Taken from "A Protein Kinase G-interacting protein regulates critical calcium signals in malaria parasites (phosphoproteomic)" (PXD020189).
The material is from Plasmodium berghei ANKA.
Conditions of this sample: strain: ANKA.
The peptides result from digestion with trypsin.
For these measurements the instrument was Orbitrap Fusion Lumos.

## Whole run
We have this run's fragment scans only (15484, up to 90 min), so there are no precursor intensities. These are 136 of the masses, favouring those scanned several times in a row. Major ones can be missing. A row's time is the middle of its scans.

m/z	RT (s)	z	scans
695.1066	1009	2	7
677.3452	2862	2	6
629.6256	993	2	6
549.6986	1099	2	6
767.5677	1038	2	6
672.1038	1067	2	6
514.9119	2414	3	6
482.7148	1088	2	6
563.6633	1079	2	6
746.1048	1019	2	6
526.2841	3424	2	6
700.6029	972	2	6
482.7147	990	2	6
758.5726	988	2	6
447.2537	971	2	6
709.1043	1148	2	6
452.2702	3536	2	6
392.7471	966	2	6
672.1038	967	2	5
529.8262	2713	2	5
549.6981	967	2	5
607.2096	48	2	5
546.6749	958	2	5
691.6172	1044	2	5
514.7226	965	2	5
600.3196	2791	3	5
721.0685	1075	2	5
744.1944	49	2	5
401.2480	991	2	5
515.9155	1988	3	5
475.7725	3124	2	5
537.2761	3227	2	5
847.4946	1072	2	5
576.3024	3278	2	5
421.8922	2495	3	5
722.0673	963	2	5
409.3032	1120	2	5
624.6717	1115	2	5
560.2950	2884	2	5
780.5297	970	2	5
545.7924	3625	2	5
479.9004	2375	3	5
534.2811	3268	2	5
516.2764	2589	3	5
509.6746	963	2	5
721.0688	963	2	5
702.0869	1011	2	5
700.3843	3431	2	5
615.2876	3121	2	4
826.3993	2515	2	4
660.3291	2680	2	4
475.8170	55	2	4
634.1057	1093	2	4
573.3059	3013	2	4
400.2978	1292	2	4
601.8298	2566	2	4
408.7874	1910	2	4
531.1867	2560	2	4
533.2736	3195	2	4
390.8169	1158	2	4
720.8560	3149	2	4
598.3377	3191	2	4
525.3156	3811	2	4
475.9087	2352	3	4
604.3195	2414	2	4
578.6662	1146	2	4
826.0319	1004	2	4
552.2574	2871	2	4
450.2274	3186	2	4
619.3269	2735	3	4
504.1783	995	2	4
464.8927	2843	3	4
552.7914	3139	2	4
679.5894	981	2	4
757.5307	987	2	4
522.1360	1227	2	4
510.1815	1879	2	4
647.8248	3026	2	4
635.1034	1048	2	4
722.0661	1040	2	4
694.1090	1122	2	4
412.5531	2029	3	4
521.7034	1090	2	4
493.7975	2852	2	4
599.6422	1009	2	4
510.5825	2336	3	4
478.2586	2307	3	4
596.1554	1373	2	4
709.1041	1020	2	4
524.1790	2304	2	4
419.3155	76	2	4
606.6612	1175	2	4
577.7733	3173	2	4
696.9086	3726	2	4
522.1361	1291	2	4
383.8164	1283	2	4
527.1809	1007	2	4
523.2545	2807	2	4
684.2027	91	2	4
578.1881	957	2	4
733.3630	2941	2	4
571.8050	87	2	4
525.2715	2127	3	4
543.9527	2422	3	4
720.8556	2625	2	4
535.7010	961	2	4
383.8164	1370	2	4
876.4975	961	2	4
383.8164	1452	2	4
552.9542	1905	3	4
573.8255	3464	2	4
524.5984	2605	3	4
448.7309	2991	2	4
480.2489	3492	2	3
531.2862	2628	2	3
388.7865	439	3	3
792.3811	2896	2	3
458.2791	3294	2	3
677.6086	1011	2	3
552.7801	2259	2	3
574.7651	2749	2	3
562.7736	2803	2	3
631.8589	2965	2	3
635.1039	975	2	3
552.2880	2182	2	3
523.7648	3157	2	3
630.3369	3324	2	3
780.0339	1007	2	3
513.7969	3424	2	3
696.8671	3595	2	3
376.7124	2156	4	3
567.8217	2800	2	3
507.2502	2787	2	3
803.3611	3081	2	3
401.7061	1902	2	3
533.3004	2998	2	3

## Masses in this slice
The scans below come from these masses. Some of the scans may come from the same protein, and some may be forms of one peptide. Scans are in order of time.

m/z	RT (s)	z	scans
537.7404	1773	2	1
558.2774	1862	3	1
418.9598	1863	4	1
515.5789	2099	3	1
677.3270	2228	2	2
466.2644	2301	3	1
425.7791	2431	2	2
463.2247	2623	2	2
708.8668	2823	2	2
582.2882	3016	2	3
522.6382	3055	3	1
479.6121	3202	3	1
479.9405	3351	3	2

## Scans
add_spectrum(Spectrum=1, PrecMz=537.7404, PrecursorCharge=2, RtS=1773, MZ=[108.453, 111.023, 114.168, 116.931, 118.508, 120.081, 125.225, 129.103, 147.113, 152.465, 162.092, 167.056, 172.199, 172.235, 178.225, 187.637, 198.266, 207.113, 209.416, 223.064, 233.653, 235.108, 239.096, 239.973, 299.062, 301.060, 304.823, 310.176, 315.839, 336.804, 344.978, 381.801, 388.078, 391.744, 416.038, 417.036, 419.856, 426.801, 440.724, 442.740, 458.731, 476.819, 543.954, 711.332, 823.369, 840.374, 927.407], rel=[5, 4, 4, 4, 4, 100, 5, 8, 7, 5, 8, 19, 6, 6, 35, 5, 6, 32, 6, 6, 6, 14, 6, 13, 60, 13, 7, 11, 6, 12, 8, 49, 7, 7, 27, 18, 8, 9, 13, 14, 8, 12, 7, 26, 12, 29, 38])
Fragment ions:
120.081	Imm-F
129.103	y1-H2O
147.113	y1
207.113	a2
235.108	b2
310.176	y2
711.332	y6
840.374	y7
927.407	y8
Peptide: FSEGTNEYK, 0.99
From: FACT complex subunit (PBANKA_1232200, A0A509ANT9)

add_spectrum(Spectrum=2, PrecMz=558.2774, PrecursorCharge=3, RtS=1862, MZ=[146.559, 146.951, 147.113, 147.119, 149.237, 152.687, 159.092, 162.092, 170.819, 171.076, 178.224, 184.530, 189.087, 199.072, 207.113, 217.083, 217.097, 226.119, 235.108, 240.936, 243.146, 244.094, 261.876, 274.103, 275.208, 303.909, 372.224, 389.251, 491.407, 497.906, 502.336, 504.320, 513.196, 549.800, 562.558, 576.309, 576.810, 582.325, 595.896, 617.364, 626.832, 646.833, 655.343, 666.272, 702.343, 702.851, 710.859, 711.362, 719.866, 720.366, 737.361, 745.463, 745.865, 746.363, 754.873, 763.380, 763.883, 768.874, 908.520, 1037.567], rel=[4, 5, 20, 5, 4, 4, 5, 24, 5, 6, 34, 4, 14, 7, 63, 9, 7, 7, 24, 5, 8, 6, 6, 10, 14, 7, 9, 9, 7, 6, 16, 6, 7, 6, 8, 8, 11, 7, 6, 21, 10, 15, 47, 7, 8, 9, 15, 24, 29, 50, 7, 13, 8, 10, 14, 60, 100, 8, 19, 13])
Relative to scan 1, this peptide measures about 598.34 Da heavier. The peaks in common include that scan's b2 and y1. Shifted by that mass: scan 1's y2 to 908.520 (y7 here).
Fragment ions:
147.113	y1
189.087	int. SE-CO
199.072	int. SE-H2O
207.113	a2
217.083	int. SE
217.097	b2-H2O
235.108	b2
243.146	int. NK
244.094	int. NE
274.103	int. SEG
275.208	y2
372.224	y3-NH3
389.251	y3
502.336	y4
576.309	y9^2
576.810	y9^2 13C
617.364	y5
626.832	y10^2
646.833	y11-NH3^2
655.343	y11^2
710.859	y12-H2O^2
711.362	y12-H2O^2 13C
719.866	y12^2
745.463	y6
754.873	y13-NH3^2
763.380	y13^2
763.883	y13^2 13C
908.520	y7
1037.567	y8
Peptide: FSEGTNEYKDLNKK, 0.99
From: FACT complex subunit (PBANKA_1232200, A0A509ANT9)

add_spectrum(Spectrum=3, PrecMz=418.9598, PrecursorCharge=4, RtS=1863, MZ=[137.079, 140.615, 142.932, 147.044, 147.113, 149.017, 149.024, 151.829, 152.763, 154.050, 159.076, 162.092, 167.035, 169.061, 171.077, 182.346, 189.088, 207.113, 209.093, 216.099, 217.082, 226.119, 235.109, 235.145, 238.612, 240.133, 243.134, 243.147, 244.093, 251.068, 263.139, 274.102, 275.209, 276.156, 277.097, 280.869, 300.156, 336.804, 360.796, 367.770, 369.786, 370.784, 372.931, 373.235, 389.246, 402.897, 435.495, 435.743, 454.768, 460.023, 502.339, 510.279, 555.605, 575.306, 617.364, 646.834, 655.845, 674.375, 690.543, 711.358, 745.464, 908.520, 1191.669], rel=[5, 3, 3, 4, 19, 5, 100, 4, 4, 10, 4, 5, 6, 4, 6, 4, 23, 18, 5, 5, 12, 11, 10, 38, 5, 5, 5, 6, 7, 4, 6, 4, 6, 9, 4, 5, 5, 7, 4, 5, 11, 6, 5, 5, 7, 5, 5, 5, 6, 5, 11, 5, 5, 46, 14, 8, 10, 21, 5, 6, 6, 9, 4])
Same neutral mass as scan 2, at another charge and at about the same time. Shared peaks include scan 2's b2, y1, y2, y3, y4, y5, y6 and y7.
Fragment ions:
147.113	y1
207.113	a2
235.109	b2
274.102	int. SEG
275.209	y2
373.235	y6^2
389.246	y3
454.768	y7^2
502.339	y4
510.279	y8-H2O^2
617.364	y5
646.834	y11-NH3^2
711.358	y12-NH3^2
745.464	y6
908.520	y7
Peptide: FSEGTNEYKDLNKK, 0.99
From: FACT complex subunit (PBANKA_1232200, A0A509ANT9)

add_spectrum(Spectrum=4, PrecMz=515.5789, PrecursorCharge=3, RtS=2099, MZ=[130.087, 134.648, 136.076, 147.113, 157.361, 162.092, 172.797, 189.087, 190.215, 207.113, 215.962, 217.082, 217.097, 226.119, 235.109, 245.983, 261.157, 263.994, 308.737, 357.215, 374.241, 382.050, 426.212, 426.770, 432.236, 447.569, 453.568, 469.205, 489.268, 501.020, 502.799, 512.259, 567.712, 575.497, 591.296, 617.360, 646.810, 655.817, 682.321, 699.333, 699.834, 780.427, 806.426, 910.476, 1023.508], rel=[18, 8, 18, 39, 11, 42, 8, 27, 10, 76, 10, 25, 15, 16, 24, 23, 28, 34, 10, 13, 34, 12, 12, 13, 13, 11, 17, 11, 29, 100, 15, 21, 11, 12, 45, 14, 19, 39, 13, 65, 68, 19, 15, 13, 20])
Against scan 3, this peptide measures about 128.10 Da lighter. Recurring here: scan 3's b2 and y1. Moved by the same mass: that scan's y3 to 261.157 (y2 here), y4 to 374.241 (y3 here), y5 to 489.268 (y4 here), y6 to 617.360 (y5 here), y7 to 780.427 (y6 here).
Fragment ions:
130.087	y1-NH3
136.076	Imm-Y
147.113	y1
189.087	int. SE-CO
207.113	a2
217.082	int. SE
217.097	b2-H2O
235.109	b2
261.157	y2
357.215	y3-NH3
374.241	y3
489.268	y4
512.259	y8^2
591.296	y10^2
617.360	y5
646.810	y11-H2O^2
655.817	y11^2
699.333	y12^2
699.834	y12^2 13C
780.427	y6
1023.508	y8
Peptide: FSEGTNEYKDLNK, 0.99
From: FACT complex subunit (PBANKA_1232200, A0A509ANT9)

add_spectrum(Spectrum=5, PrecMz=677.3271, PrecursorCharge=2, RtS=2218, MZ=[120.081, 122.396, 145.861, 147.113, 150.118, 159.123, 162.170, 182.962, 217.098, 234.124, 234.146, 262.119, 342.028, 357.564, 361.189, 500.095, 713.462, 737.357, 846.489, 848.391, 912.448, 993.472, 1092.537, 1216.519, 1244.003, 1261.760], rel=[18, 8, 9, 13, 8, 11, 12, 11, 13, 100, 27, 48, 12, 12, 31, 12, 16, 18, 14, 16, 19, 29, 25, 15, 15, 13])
Fragment ions:
120.081	Imm-F
147.113	y1
234.124	a2
234.146	y2
262.119	b2
361.189	b3
737.357	y6
848.391	y7-NH3
993.472	y8
1092.537	y9
Peptide: NFVQQM[+15.9949]QDISK, 0.99
From: FACT complex subunit (PBANKA_1232200, A0A509ANT9)

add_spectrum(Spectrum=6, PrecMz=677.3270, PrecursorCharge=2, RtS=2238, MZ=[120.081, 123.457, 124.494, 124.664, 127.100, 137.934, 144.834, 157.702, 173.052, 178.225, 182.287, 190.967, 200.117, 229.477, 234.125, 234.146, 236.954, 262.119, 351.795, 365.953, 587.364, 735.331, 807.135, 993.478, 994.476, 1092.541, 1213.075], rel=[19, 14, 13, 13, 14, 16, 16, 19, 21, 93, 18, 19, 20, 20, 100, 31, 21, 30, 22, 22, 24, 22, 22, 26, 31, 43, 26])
The same precursor as scan 5 and at about the same time. Shared peaks include that scan's b2, y2, y8 and y9.
Fragment ions:
120.081	Imm-F
234.125	a2
234.146	y2
262.119	b2
993.478	y8
994.476	y8 13C
1092.541	y9
Peptide: NFVQQM[+15.9949]QDISK, 0.90
From: FACT complex subunit (PBANKA_1232200, A0A509ANT9)

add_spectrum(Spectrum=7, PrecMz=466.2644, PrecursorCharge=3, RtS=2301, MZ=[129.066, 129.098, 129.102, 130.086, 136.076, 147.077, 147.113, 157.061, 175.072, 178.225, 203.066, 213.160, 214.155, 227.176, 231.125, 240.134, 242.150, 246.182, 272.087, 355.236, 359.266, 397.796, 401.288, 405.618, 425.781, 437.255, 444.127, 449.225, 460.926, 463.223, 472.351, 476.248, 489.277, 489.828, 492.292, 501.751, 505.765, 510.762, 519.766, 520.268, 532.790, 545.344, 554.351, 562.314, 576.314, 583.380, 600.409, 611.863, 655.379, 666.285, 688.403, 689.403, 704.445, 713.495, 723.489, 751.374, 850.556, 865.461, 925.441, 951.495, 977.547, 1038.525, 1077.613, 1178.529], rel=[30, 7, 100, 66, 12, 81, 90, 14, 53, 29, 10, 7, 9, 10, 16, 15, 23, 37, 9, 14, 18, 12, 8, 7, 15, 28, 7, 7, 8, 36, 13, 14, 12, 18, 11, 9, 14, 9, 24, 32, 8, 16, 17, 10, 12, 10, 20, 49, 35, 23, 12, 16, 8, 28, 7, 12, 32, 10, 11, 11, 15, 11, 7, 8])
Fragment ions:
129.102	y1-H2O
130.086	y1-NH3
147.077	a2
147.113	y1
157.061	b2-H2O
175.072	b2
203.066	int. SD
213.160	int. LV
214.155	int. LQ-CO
227.176	int. IL
242.150	int. LQ
246.182	y2
272.087	b3-H2O
355.236	int. LQI
359.266	y3
425.781	y7^2
437.255	y11^3
463.223	b8^2
472.351	y4
489.828	y8^2
492.292	int. HLQI
510.762	b9-H2O^2
519.766	b9^2
545.344	y9-H2O^2
554.351	y9^2
576.314	b10^2
583.380	y5-NH3
600.409	y5
611.863	y10^2
655.379	y11^2
666.285	b6-H2O
713.495	y6
850.556	y7
925.441	b8
1038.525	b9
Peptide: SSDEKHLQILVK, 0.99
From: FACT complex subunit (PBANKA_1232200, A0A509ANT9)

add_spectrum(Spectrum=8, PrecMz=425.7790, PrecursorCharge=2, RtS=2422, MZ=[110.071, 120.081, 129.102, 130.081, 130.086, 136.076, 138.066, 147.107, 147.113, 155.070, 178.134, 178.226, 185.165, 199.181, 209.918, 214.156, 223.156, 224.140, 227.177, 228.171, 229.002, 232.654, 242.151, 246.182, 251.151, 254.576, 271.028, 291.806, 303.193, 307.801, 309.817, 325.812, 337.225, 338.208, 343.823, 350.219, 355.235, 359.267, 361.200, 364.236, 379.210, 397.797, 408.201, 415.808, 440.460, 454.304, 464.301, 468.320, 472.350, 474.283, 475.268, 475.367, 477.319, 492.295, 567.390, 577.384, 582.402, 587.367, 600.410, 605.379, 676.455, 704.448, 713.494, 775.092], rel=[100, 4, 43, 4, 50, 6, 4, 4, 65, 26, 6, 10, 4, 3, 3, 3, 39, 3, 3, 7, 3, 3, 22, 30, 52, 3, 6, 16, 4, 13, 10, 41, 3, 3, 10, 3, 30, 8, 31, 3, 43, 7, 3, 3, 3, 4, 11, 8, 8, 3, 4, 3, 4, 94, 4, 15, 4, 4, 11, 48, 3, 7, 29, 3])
Compared with scan 7, the neutral mass is about 546.23 Da lighter. Recurring here: scan 7's y1, y2, y3, y4, y5 and y6. Shifted by that mass, divided by the ion's charge: scan 7's b8 to 379.210 (b3 here), b9 to 492.295 (b4 here), b10^2 to 303.193 (b5^2 here).
Fragment ions:
110.071	Imm-H
129.102	y1-H2O
130.086	y1-NH3
147.113	y1
199.181	int. IL-CO
214.156	int. LQ-CO
223.156	a2
227.177	int. IL
228.171	y2-H2O
242.151	int. LQ
246.182	y2
251.151	b2
303.193	b5^2
355.235	int. LQI
359.267	y3
361.200	b3-H2O
379.210	b3
454.304	int. QILV
464.301	a4
468.320	int. LQIL
472.350	y4
474.283	b4-H2O
475.268	b4-NH3
492.295	b4
577.384	a5
587.367	b5-H2O
600.410	y5
605.379	b5
676.455	a6
704.448	b6
713.494	y6
Peptide: HLQILVK, 0.99
From: FACT complex subunit (PBANKA_1232200, A0A509ANT9)

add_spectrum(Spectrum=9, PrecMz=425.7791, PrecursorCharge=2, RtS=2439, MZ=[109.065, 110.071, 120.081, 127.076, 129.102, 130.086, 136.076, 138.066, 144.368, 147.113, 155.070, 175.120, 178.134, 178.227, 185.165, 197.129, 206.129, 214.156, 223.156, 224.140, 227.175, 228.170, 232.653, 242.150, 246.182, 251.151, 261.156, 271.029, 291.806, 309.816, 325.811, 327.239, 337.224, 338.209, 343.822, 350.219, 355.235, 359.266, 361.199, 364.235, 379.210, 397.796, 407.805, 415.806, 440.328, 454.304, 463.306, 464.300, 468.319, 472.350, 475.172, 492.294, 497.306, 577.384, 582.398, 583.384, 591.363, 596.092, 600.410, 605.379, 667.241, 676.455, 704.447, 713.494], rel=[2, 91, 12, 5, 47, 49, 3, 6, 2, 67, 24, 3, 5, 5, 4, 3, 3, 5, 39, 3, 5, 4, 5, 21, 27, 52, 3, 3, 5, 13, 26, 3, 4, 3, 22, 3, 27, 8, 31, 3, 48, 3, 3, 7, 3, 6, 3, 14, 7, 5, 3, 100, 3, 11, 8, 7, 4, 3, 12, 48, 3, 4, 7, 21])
Same precursor as scan 8 and at about the same time. Shared peaks include that scan's b5, b6, y1, y2, y3, y4, y5 and y6.
Fragment ions:
110.071	Imm-H
129.102	y1-H2O
130.086	y1-NH3
147.113	y1
214.156	int. LQ-CO
223.156	a2
227.175	int. IL
228.170	y2-H2O
242.150	int. LQ
246.182	y2
251.151	b2
355.235	int. LQI
359.266	y3
361.199	b3-H2O
379.210	b3
454.304	int. QILV
464.300	a4
468.319	int. LQIL
472.350	y4
492.294	b4
577.384	a5
583.384	y5-NH3
600.410	y5
605.379	b5
676.455	a6
704.447	b6
713.494	y6
Peptide: HLQILVK, 0.99
From: FACT complex subunit (PBANKA_1232200, A0A509ANT9)

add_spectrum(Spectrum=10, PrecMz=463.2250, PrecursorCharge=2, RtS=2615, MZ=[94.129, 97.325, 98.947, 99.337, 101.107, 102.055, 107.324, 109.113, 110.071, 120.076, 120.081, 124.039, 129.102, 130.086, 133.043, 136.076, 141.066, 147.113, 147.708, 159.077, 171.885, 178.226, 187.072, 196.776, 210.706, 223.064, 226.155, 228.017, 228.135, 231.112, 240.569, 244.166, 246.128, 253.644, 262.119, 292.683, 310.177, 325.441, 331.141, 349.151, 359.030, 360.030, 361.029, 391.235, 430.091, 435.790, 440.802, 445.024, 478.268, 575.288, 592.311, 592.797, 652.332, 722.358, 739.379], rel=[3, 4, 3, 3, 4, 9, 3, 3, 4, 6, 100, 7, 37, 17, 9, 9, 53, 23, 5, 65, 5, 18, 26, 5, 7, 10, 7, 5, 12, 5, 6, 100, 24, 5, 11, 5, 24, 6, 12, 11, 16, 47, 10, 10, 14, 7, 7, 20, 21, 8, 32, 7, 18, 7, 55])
Fragment ions:
101.107	Imm-K
102.055	Imm-E
120.081	Imm-F
129.102	y1-H2O
130.086	y1-NH3
147.113	y1
159.077	a2
187.072	b2
226.155	y2-H2O
244.166	y2
262.119	int. FN
331.141	int. FNS-H2O
349.151	int. FNS
391.235	y3
478.268	y4
575.288	y5-NH3
592.311	y5
722.358	y6-NH3
739.379	y6
Peptide: GEFNSFPK, 0.99
From: FACT complex subunit (PBANKA_1232200, A0A509ANT9)

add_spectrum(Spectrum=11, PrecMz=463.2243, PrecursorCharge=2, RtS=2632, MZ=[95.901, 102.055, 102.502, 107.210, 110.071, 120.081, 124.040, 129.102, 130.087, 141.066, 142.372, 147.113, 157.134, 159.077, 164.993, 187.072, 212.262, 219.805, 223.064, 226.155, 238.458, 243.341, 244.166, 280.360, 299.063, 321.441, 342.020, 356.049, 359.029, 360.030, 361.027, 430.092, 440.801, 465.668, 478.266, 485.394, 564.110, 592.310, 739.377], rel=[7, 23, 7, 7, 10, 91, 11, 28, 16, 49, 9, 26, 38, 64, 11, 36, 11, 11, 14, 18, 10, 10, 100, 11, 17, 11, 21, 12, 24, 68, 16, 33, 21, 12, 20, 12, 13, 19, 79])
Same precursor as scan 10 and at about the same time. The peaks in common include that scan's b2, y1, y2, y4, y5 and y6.
Fragment ions:
102.055	Imm-E
120.081	Imm-F
129.102	y1-H2O
130.087	y1-NH3
147.113	y1
159.077	a2
187.072	b2
226.155	y2-H2O
244.166	y2
478.266	y4
592.310	y5
739.377	y6
Peptide: GEFNSFPK, 0.99
From: FACT complex subunit (PBANKA_1232200, A0A509ANT9)

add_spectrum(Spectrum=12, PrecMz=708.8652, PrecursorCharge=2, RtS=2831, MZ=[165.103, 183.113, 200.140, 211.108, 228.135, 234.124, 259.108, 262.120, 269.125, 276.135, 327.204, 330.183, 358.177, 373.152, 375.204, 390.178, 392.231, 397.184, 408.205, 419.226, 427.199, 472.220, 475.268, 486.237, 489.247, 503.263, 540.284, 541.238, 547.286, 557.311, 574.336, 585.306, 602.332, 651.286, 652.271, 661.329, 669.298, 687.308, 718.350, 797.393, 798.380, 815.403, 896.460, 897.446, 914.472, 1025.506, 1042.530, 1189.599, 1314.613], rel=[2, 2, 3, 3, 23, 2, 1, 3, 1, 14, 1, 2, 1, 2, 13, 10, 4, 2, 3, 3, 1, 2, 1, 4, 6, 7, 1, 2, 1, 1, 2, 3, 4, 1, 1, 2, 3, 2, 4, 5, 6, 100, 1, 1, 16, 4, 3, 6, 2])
Fragment ions:
200.140	a2
211.108	b2-NH3
228.135	b2
234.124	int. NF-CO
262.120	int. NF
269.125	int. PGN
276.135	int. FQ
358.177	b3-NH3
375.204	b3
390.178	int. NFQ
397.184	int. PGNQ
408.205	y8^2
419.226	y4
475.268	a4
486.237	b4-NH3
489.247	int. NFQV
503.263	b4
541.238	int. PGNQGS
547.286	y5
574.336	a5
585.306	b5-NH3
602.332	b5
661.329	y6
718.350	y7
797.393	y8-H2O
798.380	y8-NH3
815.403	y8
896.460	y9-H2O
897.446	y9-NH3
914.472	y9
1025.506	y10-NH3
1042.530	y10
1189.599	y11
Peptide: INFQVPGNQGSQK, 0.99
From: FACT complex subunit (PBANKA_1232200, A0A509ANT9)

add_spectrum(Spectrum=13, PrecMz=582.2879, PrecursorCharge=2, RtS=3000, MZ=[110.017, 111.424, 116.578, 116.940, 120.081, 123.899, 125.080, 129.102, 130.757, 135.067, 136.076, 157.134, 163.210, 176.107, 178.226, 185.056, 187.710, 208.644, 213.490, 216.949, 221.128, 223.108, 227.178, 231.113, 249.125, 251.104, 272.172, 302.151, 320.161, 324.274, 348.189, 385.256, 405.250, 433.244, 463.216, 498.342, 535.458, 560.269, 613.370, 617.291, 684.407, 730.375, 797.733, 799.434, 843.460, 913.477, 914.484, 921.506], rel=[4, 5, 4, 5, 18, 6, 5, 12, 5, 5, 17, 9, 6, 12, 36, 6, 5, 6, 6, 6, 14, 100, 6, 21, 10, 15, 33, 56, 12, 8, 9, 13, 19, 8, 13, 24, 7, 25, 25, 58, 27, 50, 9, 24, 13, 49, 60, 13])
Fragment ions:
136.076	Imm-Y
223.108	a2
251.104	b2
272.172	y2
385.256	y3
498.342	y4
613.370	y5
684.407	y6
799.434	y7
913.477	y8
Peptide: SYNDADLLPR, 0.99
From: FACT complex subunit (PBANKA_1232200, A0A509ANT9)

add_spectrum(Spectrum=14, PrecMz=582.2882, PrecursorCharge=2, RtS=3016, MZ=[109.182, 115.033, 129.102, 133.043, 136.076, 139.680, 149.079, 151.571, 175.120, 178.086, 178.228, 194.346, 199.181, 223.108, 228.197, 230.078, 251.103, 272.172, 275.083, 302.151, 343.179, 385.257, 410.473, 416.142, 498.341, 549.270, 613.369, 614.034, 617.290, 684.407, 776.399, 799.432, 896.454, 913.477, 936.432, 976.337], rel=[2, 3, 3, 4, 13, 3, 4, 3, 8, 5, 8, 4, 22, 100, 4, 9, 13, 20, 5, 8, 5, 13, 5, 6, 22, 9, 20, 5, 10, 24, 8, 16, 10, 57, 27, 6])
Same precursor as scan 13 and at about the same time. The peaks in common include that scan's b2, y2, y3, y4, y5, y6, y7 and y8.
Fragment ions:
136.076	Imm-Y
175.120	y1
223.108	a2
230.078	int. ND
251.103	b2
272.172	y2
385.257	y3
416.142	int. NDAD
498.341	y4
613.369	y5
684.407	y6
799.432	y7
896.454	y8-NH3
913.477	y8
Peptide: SYNDADLLPR, 0.99
From: FACT complex subunit (PBANKA_1232200, A0A509ANT9)

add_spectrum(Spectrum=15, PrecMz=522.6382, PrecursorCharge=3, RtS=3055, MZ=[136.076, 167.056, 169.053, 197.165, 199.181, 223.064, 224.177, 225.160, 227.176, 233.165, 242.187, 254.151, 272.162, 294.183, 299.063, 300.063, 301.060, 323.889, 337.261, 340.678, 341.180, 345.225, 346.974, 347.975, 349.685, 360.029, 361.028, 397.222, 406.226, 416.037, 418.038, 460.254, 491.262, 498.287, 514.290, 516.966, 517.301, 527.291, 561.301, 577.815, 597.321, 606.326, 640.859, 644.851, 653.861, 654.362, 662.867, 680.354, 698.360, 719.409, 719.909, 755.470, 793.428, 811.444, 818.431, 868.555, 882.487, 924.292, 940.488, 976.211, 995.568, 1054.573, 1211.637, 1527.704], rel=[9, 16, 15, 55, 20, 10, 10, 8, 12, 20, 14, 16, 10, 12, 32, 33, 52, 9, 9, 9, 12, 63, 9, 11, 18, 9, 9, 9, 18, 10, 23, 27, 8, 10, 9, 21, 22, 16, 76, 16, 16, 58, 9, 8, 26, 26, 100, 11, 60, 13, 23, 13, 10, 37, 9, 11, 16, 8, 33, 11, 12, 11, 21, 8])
Fragment ions:
199.181	int. IL-CO
224.177	b2-H2O
225.160	b2-NH3
227.176	int. IL
242.187	b2
254.151	int. LGT-H2O
272.162	int. LGT
337.261	b3-H2O
340.678	y6-H2O^2
345.225	y3
349.685	y6^2
397.222	y7-H2O^2
406.226	y7^2
460.254	y4
516.966	precursor-NH3^3
517.301	precursor-NH3^3 13C
527.291	y9^2
561.301	y5
577.815	y10^2
597.321	y11-H2O^2
606.326	y11^2
653.861	y12-H2O^2
654.362	y12-H2O^2 13C
662.867	y12^2
680.354	y6-H2O
698.360	y6
719.409	y13^2
755.470	b7
793.428	y7-H2O
811.444	y7
868.555	b8
940.488	y8
1211.637	y11
Peptide: KILGTLELHTN[+0.9840]GLR, 0.99
From: FACT complex subunit (PBANKA_1232200, A0A509ANT9)

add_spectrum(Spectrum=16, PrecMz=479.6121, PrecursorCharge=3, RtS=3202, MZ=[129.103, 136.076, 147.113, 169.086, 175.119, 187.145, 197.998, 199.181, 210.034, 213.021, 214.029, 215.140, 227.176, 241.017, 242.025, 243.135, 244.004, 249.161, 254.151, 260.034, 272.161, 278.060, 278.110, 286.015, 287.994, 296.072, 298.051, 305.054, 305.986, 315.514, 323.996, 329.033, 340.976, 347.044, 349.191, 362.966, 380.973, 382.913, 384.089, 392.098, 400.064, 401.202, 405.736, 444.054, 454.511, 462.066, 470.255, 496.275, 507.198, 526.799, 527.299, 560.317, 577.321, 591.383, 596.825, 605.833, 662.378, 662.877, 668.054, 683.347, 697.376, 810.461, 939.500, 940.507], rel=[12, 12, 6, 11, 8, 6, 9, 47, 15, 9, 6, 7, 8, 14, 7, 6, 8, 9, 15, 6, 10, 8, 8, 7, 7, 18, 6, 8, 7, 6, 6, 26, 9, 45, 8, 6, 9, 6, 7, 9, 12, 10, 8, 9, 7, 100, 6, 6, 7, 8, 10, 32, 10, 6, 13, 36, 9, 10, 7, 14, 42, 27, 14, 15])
Fragment ions:
175.119	y1
199.181	a2
227.176	b2
254.151	int. LGT-H2O
272.161	int. LGT
349.191	y6^2
401.202	int. GTLE
405.736	y7^2
470.255	y8^2
526.799	y9^2
560.317	y5
577.321	y10^2
596.825	y11-H2O^2
605.833	y11^2
662.378	y12^2
662.877	y12^2 13C
697.376	y6
810.461	y7
939.500	y8
940.507	y8 13C
Peptide: ILGTLELHTNGLR, 0.99
From: FACT complex subunit (PBANKA_1232200, A0A509ANT9)

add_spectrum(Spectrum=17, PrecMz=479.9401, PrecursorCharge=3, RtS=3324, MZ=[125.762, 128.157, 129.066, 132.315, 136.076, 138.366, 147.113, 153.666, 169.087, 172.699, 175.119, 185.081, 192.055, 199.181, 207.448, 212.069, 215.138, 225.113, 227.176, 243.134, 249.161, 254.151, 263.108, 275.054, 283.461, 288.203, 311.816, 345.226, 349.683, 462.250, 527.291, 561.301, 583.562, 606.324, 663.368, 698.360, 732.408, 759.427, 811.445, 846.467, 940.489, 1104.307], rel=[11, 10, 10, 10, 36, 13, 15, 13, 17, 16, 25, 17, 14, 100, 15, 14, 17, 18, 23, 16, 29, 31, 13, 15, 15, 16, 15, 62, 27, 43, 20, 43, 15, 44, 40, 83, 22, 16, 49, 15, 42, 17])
Relative to scan 16, the neutral mass is about 0.98 Da heavier. The peaks in common include that scan's b2 and y1. Shifted by that mass, divided by the ion's charge: that scan's y5 to 561.301, y6 to 698.360, y6^2 to 349.683, y7 to 811.445, y8 to 940.489.
Fragment ions:
175.119	y1
199.181	a2
215.138	int. TL
227.176	b2
243.134	int. LE
288.203	y2
345.226	y3
349.683	y6^2
527.291	y9^2
561.301	y5
606.324	y11^2
698.360	y6
811.445	y7
940.489	y8
Peptide: ILGTLELHTN[+0.9840]GLR, 0.98
From: FACT complex subunit (PBANKA_1232200, A0A509ANT9)

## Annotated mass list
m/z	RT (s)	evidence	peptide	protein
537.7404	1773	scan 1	FSEGTNEYK	FACT complex subunit (A0A509ANT9)
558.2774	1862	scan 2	FSEGTNEYKDLNKK	FACT complex subunit (A0A509ANT9)
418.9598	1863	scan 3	FSEGTNEYKDLNKK	FACT complex subunit (A0A509ANT9)
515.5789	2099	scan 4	FSEGTNEYKDLNK	FACT complex subunit (A0A509ANT9)
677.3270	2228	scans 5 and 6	NFVQQM[+15.9949]QDISK	FACT complex subunit (A0A509ANT9)
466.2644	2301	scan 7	SSDEKHLQILVK	FACT complex subunit (A0A509ANT9)
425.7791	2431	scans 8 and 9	HLQILVK	FACT complex subunit (A0A509ANT9)
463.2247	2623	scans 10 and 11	GEFNSFPK	FACT complex subunit (A0A509ANT9)
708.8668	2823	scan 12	INFQVPGNQGSQK	FACT complex subunit (A0A509ANT9)
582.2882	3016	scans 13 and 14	SYNDADLLPR	FACT complex subunit (A0A509ANT9)
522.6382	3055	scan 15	KILGTLELHTN[+0.9840]GLR	FACT complex subunit (A0A509ANT9)
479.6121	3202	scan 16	ILGTLELHTNGLR	FACT complex subunit (A0A509ANT9)
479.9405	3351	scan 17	ILGTLELHTN[+0.9840]GLR	FACT complex subunit (A0A509ANT9)

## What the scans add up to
- Scans 1, 2, 3, 4, 5, 6, 7, 8, 9, 10, 11, 12, 13, 14, 15, 16 and 17: 11 peptides of FACT complex subunit (PBANKA_1232200, A0A509ANT9). These scans cover residues 561-574, 584-593, 643-663, 678-689, 742-755 and 854-864 of its 1096 residues.